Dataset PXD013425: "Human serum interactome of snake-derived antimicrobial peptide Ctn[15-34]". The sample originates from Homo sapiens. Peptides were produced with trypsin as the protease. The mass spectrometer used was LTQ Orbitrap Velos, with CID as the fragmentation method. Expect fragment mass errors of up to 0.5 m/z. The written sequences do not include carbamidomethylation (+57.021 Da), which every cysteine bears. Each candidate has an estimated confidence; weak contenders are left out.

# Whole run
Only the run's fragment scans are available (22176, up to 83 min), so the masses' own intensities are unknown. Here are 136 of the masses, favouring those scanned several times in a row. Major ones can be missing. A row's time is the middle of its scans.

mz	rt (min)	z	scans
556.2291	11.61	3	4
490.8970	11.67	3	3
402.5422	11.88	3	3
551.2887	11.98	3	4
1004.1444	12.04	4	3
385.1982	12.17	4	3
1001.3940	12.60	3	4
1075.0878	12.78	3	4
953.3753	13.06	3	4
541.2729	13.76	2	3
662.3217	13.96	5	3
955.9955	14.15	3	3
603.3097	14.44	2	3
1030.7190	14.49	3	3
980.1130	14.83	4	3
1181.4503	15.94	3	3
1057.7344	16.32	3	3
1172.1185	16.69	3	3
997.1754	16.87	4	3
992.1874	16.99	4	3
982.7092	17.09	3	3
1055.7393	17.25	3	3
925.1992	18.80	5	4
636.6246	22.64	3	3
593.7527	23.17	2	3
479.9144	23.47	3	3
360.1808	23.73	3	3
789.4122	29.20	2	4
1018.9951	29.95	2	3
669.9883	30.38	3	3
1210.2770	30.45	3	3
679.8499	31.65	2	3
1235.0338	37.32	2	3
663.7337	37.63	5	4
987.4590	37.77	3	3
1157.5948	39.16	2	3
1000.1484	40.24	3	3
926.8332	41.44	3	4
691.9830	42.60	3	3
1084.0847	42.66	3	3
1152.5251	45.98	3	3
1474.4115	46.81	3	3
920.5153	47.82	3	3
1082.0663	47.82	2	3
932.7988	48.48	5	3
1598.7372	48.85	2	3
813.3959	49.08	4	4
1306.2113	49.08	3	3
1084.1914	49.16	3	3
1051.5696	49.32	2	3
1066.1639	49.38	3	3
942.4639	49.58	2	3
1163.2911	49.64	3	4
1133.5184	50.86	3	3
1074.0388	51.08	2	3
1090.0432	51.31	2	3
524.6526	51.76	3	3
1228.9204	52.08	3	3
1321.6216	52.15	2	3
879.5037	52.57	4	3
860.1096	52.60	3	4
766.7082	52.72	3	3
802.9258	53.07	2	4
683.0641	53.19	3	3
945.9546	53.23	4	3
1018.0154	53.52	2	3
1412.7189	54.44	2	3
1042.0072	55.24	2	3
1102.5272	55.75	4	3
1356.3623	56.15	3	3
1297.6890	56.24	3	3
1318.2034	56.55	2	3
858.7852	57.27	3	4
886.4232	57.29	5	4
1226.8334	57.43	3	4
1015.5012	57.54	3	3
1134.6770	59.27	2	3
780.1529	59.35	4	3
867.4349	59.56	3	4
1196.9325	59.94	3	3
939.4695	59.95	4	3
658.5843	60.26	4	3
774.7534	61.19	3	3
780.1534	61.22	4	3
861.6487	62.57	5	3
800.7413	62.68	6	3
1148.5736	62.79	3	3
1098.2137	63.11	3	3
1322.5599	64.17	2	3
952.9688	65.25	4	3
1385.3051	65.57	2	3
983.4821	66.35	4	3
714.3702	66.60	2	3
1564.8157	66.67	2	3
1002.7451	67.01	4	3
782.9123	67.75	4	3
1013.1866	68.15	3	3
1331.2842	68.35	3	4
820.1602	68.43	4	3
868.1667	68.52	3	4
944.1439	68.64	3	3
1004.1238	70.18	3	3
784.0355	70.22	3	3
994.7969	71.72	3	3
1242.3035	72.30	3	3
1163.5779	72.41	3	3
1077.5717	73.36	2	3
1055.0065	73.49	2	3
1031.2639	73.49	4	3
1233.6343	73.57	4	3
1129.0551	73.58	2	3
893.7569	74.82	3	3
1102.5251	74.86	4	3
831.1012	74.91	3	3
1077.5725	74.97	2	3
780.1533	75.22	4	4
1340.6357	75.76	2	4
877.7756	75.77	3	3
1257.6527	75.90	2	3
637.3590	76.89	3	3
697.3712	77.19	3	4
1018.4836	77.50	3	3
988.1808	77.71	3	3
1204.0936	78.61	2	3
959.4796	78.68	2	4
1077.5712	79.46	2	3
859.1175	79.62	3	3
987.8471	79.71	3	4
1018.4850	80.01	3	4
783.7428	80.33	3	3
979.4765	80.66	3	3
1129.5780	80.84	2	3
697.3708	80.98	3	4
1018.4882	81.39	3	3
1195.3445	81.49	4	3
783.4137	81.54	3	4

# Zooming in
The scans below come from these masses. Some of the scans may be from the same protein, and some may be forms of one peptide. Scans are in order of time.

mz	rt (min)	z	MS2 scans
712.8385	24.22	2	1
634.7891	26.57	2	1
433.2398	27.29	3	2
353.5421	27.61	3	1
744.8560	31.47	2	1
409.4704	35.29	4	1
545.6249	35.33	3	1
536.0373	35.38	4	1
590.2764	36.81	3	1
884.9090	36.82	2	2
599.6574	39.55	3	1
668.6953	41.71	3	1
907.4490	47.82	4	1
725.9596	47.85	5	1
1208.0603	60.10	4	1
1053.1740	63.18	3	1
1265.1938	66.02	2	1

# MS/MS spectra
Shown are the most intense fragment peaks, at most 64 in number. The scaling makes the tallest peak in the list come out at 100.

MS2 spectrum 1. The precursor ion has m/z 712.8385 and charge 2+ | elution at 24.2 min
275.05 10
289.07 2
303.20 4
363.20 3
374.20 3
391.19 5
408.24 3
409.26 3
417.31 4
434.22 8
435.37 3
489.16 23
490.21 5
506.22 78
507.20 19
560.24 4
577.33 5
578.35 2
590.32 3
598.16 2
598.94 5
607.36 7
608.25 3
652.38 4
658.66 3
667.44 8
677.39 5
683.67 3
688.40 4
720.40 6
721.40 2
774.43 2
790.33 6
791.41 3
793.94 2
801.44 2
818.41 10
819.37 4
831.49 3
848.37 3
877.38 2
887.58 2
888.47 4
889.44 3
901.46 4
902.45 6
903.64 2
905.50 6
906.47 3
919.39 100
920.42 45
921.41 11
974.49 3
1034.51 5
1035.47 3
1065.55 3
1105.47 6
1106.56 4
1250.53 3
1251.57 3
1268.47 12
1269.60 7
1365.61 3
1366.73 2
Potential peptides: {"RYADAQLSCQGR": "high, 99%"}
Source protein: Collectin-11 (COLEC11, Q9BWP8)
Fragment annotation: 303.20 b2-NH3, 363.20 a3, 374.20 b3-NH3, 391.19 b3, 489.16 b4-NH3, 490.21 b4-NH3 M+1, 506.22 b4, 507.20 b4 M+1, 560.24 b5-NH3, 577.33 b5, 578.35 b5 M+1, 590.32 y5-NH3, 607.36 y5, 608.25 y5 M+1, 720.40 y6, 721.40 y6 M+1, 801.44 b7-NH3, 818.41 b7, 819.37 b7 M+1, 848.37 y7, 887.58 b8-H2O, 888.47 b8-NH3, 901.46 y8-H2O, 902.45 y8-NH3, 903.64 y8-NH3 M+1, 905.50 b8, 906.47 b8 M+1, 919.39 y8, 920.42 y8 M+1, 1034.51 y9, 1035.47 y9 M+1, 1065.55 b9, 1105.47 y10, 1106.56 y10 M+1, 1268.47 y11, 1269.60 y11 M+1

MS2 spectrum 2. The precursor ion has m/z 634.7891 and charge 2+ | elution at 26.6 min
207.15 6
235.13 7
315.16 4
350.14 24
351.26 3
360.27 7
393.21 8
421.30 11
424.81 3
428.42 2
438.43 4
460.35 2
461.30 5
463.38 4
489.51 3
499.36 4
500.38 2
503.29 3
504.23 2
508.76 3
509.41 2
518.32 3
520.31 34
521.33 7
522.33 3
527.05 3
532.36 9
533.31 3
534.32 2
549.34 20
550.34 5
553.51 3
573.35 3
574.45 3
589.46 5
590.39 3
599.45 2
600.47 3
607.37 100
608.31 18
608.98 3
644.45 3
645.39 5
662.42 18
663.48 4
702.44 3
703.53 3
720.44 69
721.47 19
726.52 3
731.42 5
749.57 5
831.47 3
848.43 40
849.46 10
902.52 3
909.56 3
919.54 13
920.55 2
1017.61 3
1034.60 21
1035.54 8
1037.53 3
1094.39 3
Against scan 1, this peptide measures about 156.10 Da lighter. Shared peaks include scan 1's y5, y6, y7, y8 and y9. Moved by the same mass: that scan's b3 to 235.13 (b2 here), b4 to 350.14 (b3 here), b5 to 421.30 (b4 here), b7 to 662.42 (b6 here), b8 to 749.57 (b7 here).
Potential peptides: {"YADAQLSCQGR": "high, 99%"}
Source protein: Collectin-11 (COLEC11, Q9BWP8)
Fragment annotation: 207.15 a2, 235.13 b2, 350.14 b3, 351.26 b3 M+1, 360.27 y3, 393.21 a4, 421.30 b4, 424.81 y7++, 460.35 y8++, 503.29 y4-NH3, 520.31 y4, 532.36 b5-NH3, 533.31 b5-NH3 M+1, 549.34 b5, 550.34 b5 M+1, 607.37 y5, 608.31 y5 M+1, 644.45 b6-H2O, 645.39 b6-NH3, 662.42 b6, 663.48 b6 M+1, 702.44 y6-H2O, 720.44 y6, 721.47 y6 M+1, 731.42 b7-H2O, 749.57 b7, 831.47 y7-NH3, 848.43 y7, 849.46 y7 M+1, 902.52 y8-NH3, 909.56 b8, 919.54 y8, 920.55 y8 M+1, 1017.61 y9-NH3, 1034.60 y9, 1035.54 y9 M+1, 1037.53 b9

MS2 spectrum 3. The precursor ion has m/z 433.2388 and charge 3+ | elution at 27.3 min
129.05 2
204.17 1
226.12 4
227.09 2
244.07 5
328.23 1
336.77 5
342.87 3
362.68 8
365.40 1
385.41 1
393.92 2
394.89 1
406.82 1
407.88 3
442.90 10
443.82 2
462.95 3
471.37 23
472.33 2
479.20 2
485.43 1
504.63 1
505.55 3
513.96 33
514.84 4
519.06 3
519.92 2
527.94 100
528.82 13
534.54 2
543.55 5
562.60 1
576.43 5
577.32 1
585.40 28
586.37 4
Potential peptides: {"GPLPGGFSGGNPLK": "medium, 75%", "KDYAREKPYK": "very low, 5%"}
Different peptides fit this precursor.
Source protein: Zinc finger and BTB domain-containing protein 12 (ZBTB12, Q9Y330), if the peptide is right
Fragment annotation, assuming the first: 336.77 y7++, 471.37 y4 or b11++, 479.20 b6, 527.94 y5, 528.82 y5 M+1, 576.43 b13++, 585.40 y6, 586.37 y6 M+1

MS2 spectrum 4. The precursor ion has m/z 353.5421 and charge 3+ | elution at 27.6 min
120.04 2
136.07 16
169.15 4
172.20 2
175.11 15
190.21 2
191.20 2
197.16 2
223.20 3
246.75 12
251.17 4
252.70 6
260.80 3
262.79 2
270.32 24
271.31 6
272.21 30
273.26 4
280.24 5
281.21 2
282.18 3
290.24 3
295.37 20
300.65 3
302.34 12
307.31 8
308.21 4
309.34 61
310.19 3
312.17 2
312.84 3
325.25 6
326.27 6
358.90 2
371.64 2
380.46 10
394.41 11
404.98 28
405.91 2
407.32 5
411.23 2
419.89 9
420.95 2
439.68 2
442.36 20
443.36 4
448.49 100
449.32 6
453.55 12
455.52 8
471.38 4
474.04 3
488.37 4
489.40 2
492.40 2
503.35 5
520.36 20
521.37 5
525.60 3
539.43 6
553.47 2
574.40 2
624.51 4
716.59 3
Potential peptides: {"YSRLPVAPR": "high, 99%"}
Source protein: Complement C1r subcomponent-like protein (C1RL, Q9NZP8)
Fragment annotation: 136.07 immonium Y, 175.11 y1, 223.20 a2, 251.17 b2, 260.80 b4++, 270.32 y5++ or y7+++, 272.21 y2, 309.34 b5++, 325.25 y3-H2O, 326.27 y3-NH3, 358.90 b6++, 394.41 b7++, 404.98 y7++, 407.32 b3, 442.36 y4, 443.36 y4 M+1, 448.49 y8++, 520.36 b4, 521.37 b4 M+1, 539.43 y5, 716.59 b6

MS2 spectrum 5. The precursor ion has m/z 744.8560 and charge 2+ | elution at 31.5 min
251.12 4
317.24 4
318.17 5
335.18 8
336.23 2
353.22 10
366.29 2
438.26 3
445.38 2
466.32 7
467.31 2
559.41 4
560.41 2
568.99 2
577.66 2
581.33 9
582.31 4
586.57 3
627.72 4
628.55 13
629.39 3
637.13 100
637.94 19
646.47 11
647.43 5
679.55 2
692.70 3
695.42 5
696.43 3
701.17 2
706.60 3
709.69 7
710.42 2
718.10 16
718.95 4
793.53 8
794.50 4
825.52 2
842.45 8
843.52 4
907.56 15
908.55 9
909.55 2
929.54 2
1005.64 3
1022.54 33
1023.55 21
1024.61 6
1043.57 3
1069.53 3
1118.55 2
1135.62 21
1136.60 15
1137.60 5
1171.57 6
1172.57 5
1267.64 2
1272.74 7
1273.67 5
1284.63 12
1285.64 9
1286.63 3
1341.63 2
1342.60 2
Potential peptides: {"SQHLDNFSNQ[+0.9840]IGK": "low, 50%", "SQHLDNFSN[+0.9840]QIGK": "very low, 35%", "SQHLDN[+0.9840]FSNQIGK": "very low, 10%"}
These differ only in where the modification sits.
Source protein: Coagulation factor V (F5, P12259)
Fragment annotation, assuming the first: 317.24 y3, 335.18 b3-H2O, 353.22 b3, 438.26 a4, 466.32 b4, 467.31 b4 M+1, 560.41 y5, 581.33 b5, 582.31 b5 M+1, 628.55 y11-H2O++, 637.13 y11++, 695.42 b6, 842.45 b7, 843.52 b7 M+1, 908.55 y8, 909.55 y8 M+1, 929.54 b8, 1005.64 y9-H2O, 1023.55 y9, 1024.61 y9 M+1, 1043.57 b9, 1118.55 y10-H2O, 1136.60 y10, 1137.60 y10 M+1, 1172.57 b10, 1267.64 b11-H2O, 1285.64 b11, 1286.63 b11 M+1

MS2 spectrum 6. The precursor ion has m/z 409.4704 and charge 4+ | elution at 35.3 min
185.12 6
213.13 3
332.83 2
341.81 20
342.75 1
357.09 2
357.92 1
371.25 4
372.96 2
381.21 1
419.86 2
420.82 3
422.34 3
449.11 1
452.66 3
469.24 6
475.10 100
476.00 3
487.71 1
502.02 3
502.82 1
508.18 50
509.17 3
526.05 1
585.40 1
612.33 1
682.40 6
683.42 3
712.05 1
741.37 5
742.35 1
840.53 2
Potential peptides: {"IVYREYEPYFKK": "high, 99%"}
Source protein: Coagulation factor V (F5, P12259)
Fragment annotation: 185.12 a2, 213.13 b2, 341.81 y5++, 420.82 y9+++, 422.34 y3, 475.10 y10+++, 508.18 y11+++, 682.40 y5, 683.42 y5 M+1

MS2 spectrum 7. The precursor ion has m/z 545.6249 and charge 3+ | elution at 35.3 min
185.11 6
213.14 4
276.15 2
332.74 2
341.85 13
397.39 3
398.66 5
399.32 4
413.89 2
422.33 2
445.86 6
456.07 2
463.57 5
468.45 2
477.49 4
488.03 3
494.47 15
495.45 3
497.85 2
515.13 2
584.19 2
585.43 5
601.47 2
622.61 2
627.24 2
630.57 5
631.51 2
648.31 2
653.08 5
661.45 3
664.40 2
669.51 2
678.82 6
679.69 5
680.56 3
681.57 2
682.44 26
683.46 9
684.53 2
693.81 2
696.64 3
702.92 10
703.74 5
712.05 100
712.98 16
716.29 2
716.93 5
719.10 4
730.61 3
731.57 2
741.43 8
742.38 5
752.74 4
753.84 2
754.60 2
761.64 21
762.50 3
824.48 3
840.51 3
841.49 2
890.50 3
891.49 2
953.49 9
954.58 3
Same neutral mass as scan 6, in a different charge state and at about the same time. The peaks in common include scan 6's b2, y3, y5 and y5++.
Potential peptides: {"IVYREYEPYFKK": "high, 99%"}
Source protein: Coagulation factor V (F5, P12259)
Fragment annotation: 185.11 a2, 213.14 b2, 341.85 y5++, 422.33 y3, 477.49 b7++, 585.43 y4, 630.57 y9++, 661.45 b5, 664.40 y5-H2O, 682.44 y5, 683.46 y5 M+1, 702.92 y10-H2O++, 712.05 y10++, 761.64 y11++, 824.48 b6, 953.49 b7, 954.58 b7 M+1

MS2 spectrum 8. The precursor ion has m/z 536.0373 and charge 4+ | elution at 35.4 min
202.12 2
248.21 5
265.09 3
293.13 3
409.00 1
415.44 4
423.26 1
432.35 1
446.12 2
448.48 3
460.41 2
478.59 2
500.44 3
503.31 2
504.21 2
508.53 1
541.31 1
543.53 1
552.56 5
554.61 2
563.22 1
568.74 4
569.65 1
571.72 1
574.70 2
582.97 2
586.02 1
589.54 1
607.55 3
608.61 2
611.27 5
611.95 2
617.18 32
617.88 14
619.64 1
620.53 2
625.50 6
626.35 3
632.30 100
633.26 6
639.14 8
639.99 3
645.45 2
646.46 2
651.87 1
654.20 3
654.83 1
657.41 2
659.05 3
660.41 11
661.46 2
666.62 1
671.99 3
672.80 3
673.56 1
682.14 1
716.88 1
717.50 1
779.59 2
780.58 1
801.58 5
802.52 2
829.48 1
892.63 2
Potential peptides: {"YEGGREHVAHLLFLRDTK": "high, 99%"}
Source protein: Alpha-1-acid glycoprotein 2 (ORM2, P19652)
Fragment annotation: 248.21 y2, 265.09 a2, 293.13 b2, 500.44 b9++, 568.74 b10++, 607.55 y10++, 617.18 y16+++, 625.50 b11++, 632.30 y5, 633.26 y5 M+1, 660.41 y17+++, 779.59 y6, 780.58 y6 M+1, 892.63 y7

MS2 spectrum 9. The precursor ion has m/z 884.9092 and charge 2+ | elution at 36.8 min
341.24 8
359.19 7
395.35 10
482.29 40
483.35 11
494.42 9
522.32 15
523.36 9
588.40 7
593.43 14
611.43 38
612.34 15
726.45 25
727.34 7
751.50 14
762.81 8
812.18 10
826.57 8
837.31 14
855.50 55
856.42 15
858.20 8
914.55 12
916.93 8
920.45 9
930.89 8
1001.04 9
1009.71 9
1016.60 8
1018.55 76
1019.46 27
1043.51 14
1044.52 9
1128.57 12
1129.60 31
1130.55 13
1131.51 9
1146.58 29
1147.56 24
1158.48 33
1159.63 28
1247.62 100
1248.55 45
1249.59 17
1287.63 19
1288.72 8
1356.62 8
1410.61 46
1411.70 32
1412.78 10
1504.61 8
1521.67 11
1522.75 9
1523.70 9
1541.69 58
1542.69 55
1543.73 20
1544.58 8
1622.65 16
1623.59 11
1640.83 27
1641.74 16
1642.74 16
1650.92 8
Potential peptides: {"KVMYTQYEDESFTK": "high, 99%"}
Source protein: Coagulation factor V (F5, P12259)
Fragment annotation: 341.24 b3-H2O, 359.19 b3, 395.35 y3, 482.29 y4, 483.35 y4 M+1, 494.42 a4, 522.32 b4, 593.43 y5-H2O, 611.43 y5, 612.34 y5 M+1, 726.45 y6, 727.34 y6 M+1, 751.50 b6, 855.50 y7, 856.42 y7 M+1, 914.55 b7, 1018.55 y8, 1019.46 y8 M+1, 1043.51 b8, 1044.52 b8 M+1, 1128.57 y9-H2O, 1146.58 y9, 1147.56 y9 M+1, 1158.48 b9, 1159.63 b9 M+1, 1247.62 y10, 1248.55 y10 M+1, 1287.63 b10, 1288.72 b10 M+1, 1356.62 b11-H2O, 1410.61 y11, 1411.70 y11 M+1, 1504.61 b12-NH3, 1521.67 b12, 1522.75 b12 M+1, 1541.69 y12, 1542.69 y12 M+1, 1640.83 y13, 1641.74 y13 M+1

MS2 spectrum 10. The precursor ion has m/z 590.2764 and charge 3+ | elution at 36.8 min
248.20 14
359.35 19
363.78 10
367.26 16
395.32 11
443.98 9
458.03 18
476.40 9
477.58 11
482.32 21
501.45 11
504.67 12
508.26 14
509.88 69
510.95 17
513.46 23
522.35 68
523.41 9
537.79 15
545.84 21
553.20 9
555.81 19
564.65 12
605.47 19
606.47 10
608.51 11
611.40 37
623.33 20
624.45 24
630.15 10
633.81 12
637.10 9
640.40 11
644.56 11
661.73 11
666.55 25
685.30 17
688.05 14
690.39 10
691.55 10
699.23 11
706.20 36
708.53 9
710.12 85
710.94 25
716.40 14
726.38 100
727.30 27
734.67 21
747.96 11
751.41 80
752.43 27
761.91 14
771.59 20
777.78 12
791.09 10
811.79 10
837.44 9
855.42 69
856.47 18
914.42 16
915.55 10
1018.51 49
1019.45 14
The same neutral mass as scan 9, at another charge and at about the same time. The peaks in common include scan 9's b6, b7, y3, y4, y5, y6, y7 and y8.
Potential peptides: {"KVMYTQYEDESFTK": "high, 99%"}
Source protein: Coagulation factor V (F5, P12259)
Fragment annotation: 248.20 y2, 359.35 b3, 395.32 y3, 458.03 b7++, 482.32 y4, 509.88 y8++, 513.46 b8-H2O++, 522.35 b4 or b8++, 611.40 y5, 623.33 b5, 624.45 y10++, 644.56 b10++, 688.05 b11++, 706.20 y11++, 726.38 y6, 727.30 y6 M+1, 751.41 b6, 752.43 b6 M+1, 771.59 y12++, 855.42 y7, 856.47 y7 M+1, 914.42 b7, 915.55 b7 M+1, 1018.51 y8, 1019.45 y8 M+1

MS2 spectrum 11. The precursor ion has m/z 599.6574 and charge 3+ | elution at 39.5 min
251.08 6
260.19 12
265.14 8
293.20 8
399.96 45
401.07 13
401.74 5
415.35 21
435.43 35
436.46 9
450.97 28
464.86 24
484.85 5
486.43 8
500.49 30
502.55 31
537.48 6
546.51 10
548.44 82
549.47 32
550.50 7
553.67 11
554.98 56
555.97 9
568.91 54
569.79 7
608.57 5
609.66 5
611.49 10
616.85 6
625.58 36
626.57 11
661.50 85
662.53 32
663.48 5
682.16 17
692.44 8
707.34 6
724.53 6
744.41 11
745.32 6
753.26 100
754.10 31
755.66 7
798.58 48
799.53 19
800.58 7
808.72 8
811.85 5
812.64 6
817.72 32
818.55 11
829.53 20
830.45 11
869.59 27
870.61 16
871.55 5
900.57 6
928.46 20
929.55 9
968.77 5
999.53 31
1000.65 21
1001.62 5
Relative to scan 8, the neutral mass is about 344.17 Da lighter. Recurring here: that scan's b2, b9++, b10++ and b11++. Moved by the same mass, divided by the ion's charge: scan 8's y7 to 548.44 (y4 here), y16+++ to 502.55 (y13+++ here).
Potential peptides: {"YEGGREHVAHLLFLR": "high, 99%"}
Source protein: Alpha-1-acid glycoprotein 2 (ORM2, P19652)
Fragment annotation: 265.14 a2, 293.20 b2, 399.96 y6++, 415.35 b7++, 435.43 y3 or y7++, 464.86 b8++, 484.85 y8++, 500.49 b9++, 502.55 y13+++, 548.44 y4, 549.47 y4 M+1, 553.67 y9++, 568.91 b10++, 625.58 b11++, 661.50 y5, 662.53 y5 M+1, 682.16 b12++, 692.44 b6, 724.53 y12++, 753.26 y13++, 755.66 b13++, 798.58 y6, 799.53 y6 M+1, 808.72 y14-H2O++, 817.72 y14++, 829.53 b7, 830.45 b7 M+1, 869.59 y7, 870.61 y7 M+1, 928.46 b8, 929.55 b8 M+1, 968.77 y8, 999.53 b9, 1000.65 b9 M+1

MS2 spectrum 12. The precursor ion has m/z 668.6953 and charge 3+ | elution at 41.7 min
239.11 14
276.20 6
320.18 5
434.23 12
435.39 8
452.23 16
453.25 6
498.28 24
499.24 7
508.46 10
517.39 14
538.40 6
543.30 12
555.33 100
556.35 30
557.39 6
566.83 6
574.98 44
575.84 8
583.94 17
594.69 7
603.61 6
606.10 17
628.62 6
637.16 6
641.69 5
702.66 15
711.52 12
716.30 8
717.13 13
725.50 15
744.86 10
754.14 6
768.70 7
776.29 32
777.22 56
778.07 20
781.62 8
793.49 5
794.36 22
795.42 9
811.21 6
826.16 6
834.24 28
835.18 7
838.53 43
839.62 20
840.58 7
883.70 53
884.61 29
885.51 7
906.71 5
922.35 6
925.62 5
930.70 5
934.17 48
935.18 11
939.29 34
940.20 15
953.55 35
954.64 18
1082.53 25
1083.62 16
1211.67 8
Potential peptides: {"HTVNPNMKEDGILGPIIR": "high, 99%"}
Source protein: Coagulation factor V (F5, P12259)
Fragment annotation: 239.11 b2, 320.18 b3-H2O, 434.23 b4-H2O, 452.23 b4, 453.25 b4 M+1, 498.28 y4, 499.24 y4 M+1, 517.39 b9-H2O++, 538.40 y5-NH3, 555.33 y5, 556.35 y5 M+1, 574.98 b10-H2O++, 583.94 b10++, 606.10 y11++, 716.30 b13-H2O++, 725.50 b13++, 744.86 b14-H2O++, 754.14 b14++, 776.29 b7-H2O, 777.22 y14++, 781.62 y7, 793.49 b15-H2O++, 794.36 b7, 795.42 b7 M+1, 834.24 y15++, 838.53 y8, 839.62 y8 M+1, 883.70 y16++, 922.35 b8, 934.17 y17++, 953.55 y9, 954.64 y9 M+1, 1082.53 y10, 1083.62 y10 M+1

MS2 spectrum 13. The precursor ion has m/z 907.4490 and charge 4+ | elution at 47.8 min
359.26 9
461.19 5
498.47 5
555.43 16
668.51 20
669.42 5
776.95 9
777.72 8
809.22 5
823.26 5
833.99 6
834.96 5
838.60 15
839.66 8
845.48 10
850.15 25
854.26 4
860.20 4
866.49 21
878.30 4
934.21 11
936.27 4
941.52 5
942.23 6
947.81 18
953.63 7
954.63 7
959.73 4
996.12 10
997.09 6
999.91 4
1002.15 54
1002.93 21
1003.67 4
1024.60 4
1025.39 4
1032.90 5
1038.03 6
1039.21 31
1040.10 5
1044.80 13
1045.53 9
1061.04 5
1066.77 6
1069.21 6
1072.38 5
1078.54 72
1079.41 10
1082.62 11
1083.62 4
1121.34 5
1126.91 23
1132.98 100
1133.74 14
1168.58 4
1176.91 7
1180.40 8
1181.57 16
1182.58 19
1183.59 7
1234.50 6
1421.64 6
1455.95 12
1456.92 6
Potential peptides: {"VMYTQYEDESFTKHTVNPNMKEDGILGPIIR isolated at M+1": "fairly high, 85%", "VMYTQYEDESFTKHTVN[+0.9840]PNMKEDGILGPIIR": "very low, 10%"}
The 1 Da shift has two readings: isotope or deamidation.
Source protein: Coagulation factor V (F5, P12259)
Fragment annotation, assuming the first: 498.47 y4, 555.43 y5, 668.51 y6, 669.42 y6 M+1, 776.95 y14++, 833.99 y15++, 838.60 y8, 839.66 y8 M+1, 866.49 y23+++, 934.21 y17++, 947.81 y25+++, 953.63 y9, 1002.15 y26+++, 1044.80 y27+++, 1066.77 y19++, 1078.54 y28+++, 1082.62 y10, 1083.62 y10 M+1, 1132.98 y29+++, 1455.95 y13, 1456.92 y13 M+1

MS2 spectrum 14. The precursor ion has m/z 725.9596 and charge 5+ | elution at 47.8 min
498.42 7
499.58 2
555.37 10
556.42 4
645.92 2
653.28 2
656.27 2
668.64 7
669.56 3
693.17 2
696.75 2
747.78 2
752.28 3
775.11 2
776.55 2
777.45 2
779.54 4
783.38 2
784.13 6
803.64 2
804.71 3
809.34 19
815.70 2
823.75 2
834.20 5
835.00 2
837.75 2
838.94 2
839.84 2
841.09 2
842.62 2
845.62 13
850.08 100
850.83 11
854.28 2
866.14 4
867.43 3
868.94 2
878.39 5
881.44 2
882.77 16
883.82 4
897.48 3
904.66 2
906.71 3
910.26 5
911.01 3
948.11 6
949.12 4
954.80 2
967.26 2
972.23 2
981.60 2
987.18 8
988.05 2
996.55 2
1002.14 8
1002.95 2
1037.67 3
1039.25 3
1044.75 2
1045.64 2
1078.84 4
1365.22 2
Relative to scan 12, this peptide measures about 1621.70 Da heavier. The peaks in common include that scan's y4, y5 and y15++.
Potential peptides: {"VMYTQYEDESFTKHTVNPNMKEDGILGPIIR": "fairly high, 90%"}
Source protein: Coagulation factor V (F5, P12259)
Fragment annotation: 498.42 y4, 499.58 y4 M+1, 555.37 y5, 556.42 y5 M+1, 668.64 y6, 669.56 y6 M+1, 834.20 y15++, 897.48 b7-H2O, 1002.14 y26+++

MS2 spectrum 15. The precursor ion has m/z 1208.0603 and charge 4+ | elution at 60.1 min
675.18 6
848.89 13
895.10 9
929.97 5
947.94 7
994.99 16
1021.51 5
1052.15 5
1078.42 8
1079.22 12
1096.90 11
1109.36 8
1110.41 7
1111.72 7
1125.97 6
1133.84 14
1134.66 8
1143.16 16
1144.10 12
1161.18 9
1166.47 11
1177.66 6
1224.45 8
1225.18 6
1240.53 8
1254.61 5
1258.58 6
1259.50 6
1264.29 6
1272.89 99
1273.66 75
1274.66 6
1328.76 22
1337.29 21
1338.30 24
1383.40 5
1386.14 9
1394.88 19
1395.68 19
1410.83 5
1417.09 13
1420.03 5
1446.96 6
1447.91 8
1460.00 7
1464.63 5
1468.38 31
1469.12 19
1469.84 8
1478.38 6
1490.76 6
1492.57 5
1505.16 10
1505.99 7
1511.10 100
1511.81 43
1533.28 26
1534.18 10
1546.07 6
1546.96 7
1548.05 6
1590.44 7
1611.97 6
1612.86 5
Potential peptides: {"AVQPGETYTYKWNILEFDEPTENDAQ[+0.9840]CLTRPYYSDVDIMR": "low, 55%", "AVQPGETYTYKWNILEFDEPTEN[+0.9840]DAQCLTRPYYSDVDIMR": "very low, 25%", "AVQPGETYTYKWNILEFDEPTENDAQCLTRPYYSDVDIMR isolated at M+1": "very low, 5%"}
The 1 Da shift has two readings: isotope or deamidation.
Source protein: Coagulation factor V (F5, P12259)
Fragment annotation, assuming the first: 895.10 y14++, 994.99 y16++, 1143.16 b19++, 1224.45 y20++, 1258.58 y10, 1272.89 y21++, 1328.76 y22-H2O++ or y32+++, 1386.14 y23-H2O++, 1417.09 y34+++, 1447.91 b25-H2O++, 1468.38 y24++, 1511.10 y37+++, 1533.28 y25++

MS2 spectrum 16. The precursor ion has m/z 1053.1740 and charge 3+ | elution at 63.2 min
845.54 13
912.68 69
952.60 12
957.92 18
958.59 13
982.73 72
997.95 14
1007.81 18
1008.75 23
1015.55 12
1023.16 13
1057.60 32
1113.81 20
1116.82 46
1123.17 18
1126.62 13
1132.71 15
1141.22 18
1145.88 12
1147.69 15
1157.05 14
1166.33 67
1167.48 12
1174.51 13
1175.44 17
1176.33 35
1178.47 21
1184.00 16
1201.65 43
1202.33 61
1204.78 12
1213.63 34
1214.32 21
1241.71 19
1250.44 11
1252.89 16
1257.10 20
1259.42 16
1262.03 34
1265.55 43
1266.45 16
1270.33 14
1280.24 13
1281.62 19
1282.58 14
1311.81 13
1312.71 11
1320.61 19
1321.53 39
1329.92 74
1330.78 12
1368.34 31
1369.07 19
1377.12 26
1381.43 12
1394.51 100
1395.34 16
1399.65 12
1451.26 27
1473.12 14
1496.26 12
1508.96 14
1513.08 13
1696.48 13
Potential peptides: {"AADIEQQAVFAVFDENKSWYLEDNINK": "high, 99%"}
Source protein: Coagulation factor V (F5, P12259)
Fragment annotation: 845.54 y7, 957.92 y15++, 982.73 b18++, 1007.81 y16++, 1116.82 y18++, 1126.62 b11-H2O, 1157.05 b20++ or y19-H2O++, 1166.33 y19++, 1201.65 y20++, 1204.78 b21-H2O++, 1213.63 b21++, 1265.55 y21++, 1281.62 y10, 1282.58 y10 M+1, 1329.92 y22++, 1394.51 y23++

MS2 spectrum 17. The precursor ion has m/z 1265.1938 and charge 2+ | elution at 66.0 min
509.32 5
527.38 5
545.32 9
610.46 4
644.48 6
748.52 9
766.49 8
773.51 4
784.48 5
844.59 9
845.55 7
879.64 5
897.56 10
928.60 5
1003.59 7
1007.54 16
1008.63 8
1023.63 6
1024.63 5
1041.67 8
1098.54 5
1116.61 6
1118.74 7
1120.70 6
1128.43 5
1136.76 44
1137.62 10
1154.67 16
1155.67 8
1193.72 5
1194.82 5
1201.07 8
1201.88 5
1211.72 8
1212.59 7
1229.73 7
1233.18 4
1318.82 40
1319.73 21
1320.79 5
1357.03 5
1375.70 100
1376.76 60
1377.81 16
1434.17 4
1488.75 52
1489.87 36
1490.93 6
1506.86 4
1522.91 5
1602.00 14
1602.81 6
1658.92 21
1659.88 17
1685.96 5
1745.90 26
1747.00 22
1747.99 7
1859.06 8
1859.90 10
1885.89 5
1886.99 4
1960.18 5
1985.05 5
Potential peptides: {"EKPQSTISGLLGPTLYAEVGDIIK": "high, 99%"}
Source protein: Coagulation factor V (F5, P12259)
Fragment annotation: 527.38 y5-H2O, 545.32 y5, 644.48 y6, 766.49 b7-H2O, 773.51 y7, 784.48 b7, 844.59 y8, 928.60 b9, 1007.54 y9, 1008.63 y9 M+1, 1023.63 b10-H2O, 1041.67 b10, 1120.70 y10, 1136.76 y22++ or b11-H2O, 1154.67 b11, 1155.67 b11 M+1, 1193.72 b12-H2O, 1194.82 b12-NH3, 1211.72 b12, 1212.59 b12 M+1, 1318.82 y12, 1319.73 y12 M+1, 1375.70 y13, 1376.76 y13 M+1, 1488.75 y14, 1489.87 y14 M+1, 1522.91 b15, 1602.00 y15, 1602.81 y15 M+1, 1658.92 y16, 1659.88 y16 M+1, 1685.96 b16, 1745.90 y17, 1747.00 y17 M+1, 1859.06 y18, 1859.90 y18 M+1, 1885.89 b18, 1886.99 b18 M+1, 1960.18 y19, 1985.05 b19

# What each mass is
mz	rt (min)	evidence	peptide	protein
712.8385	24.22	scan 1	RYADAQLSCQGR	COLEC11
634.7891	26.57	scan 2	YADAQLSCQGR	COLEC11
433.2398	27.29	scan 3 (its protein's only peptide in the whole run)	GPLPGGFSGGNPLK (uncertain)	ZBTB12, if the peptide is right (rests on one peptide)
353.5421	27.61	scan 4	YSRLPVAPR	C1RL
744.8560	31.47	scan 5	SQHLDNFSNQ[+0.9840]IGK (site uncertain)	F5
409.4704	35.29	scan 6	IVYREYEPYFKK	F5
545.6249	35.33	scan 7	IVYREYEPYFKK	F5
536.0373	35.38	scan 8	YEGGREHVAHLLFLRDTK	ORM2
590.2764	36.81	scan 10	KVMYTQYEDESFTK	F5
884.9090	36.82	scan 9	KVMYTQYEDESFTK	F5
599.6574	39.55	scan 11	YEGGREHVAHLLFLR	ORM2
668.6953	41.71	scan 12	HTVNPNMKEDGILGPIIR	F5
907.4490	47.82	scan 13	VMYTQYEDESFTKHTVNPNMKEDGILGPIIR isolated at M+1	F5
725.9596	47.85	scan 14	VMYTQYEDESFTKHTVNPNMKEDGILGPIIR	F5
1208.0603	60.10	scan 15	AVQPGETYTYKWNILEFDEPTENDAQ[+0.9840]CLTRPYYSDVDIMR (uncertain)	F5
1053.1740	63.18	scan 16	AADIEQQAVFAVFDENKSWYLEDNINK	F5
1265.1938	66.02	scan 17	EKPQSTISGLLGPTLYAEVGDIIK	F5

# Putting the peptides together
- Scans 1 and 2: 2 peptides of Collectin-11 (COLEC11, Q9BWP8). These scans cover residues 162-173 of its 271 residues.
- Scans 5, 6, 7, 9, 10, 12, 13, 14, 15, 16 and 17: 8 peptides of Coagulation factor V (F5, P12259). These scans cover residues 64-99, 377-389, 393-424, 474-513 and 539-565 of its 2224 residues.
- Scans 8 and 11: 2 peptides of Alpha-1-acid glycoprotein 2 (ORM2, P19652). These scans cover residues 109-126 of its 201 residues.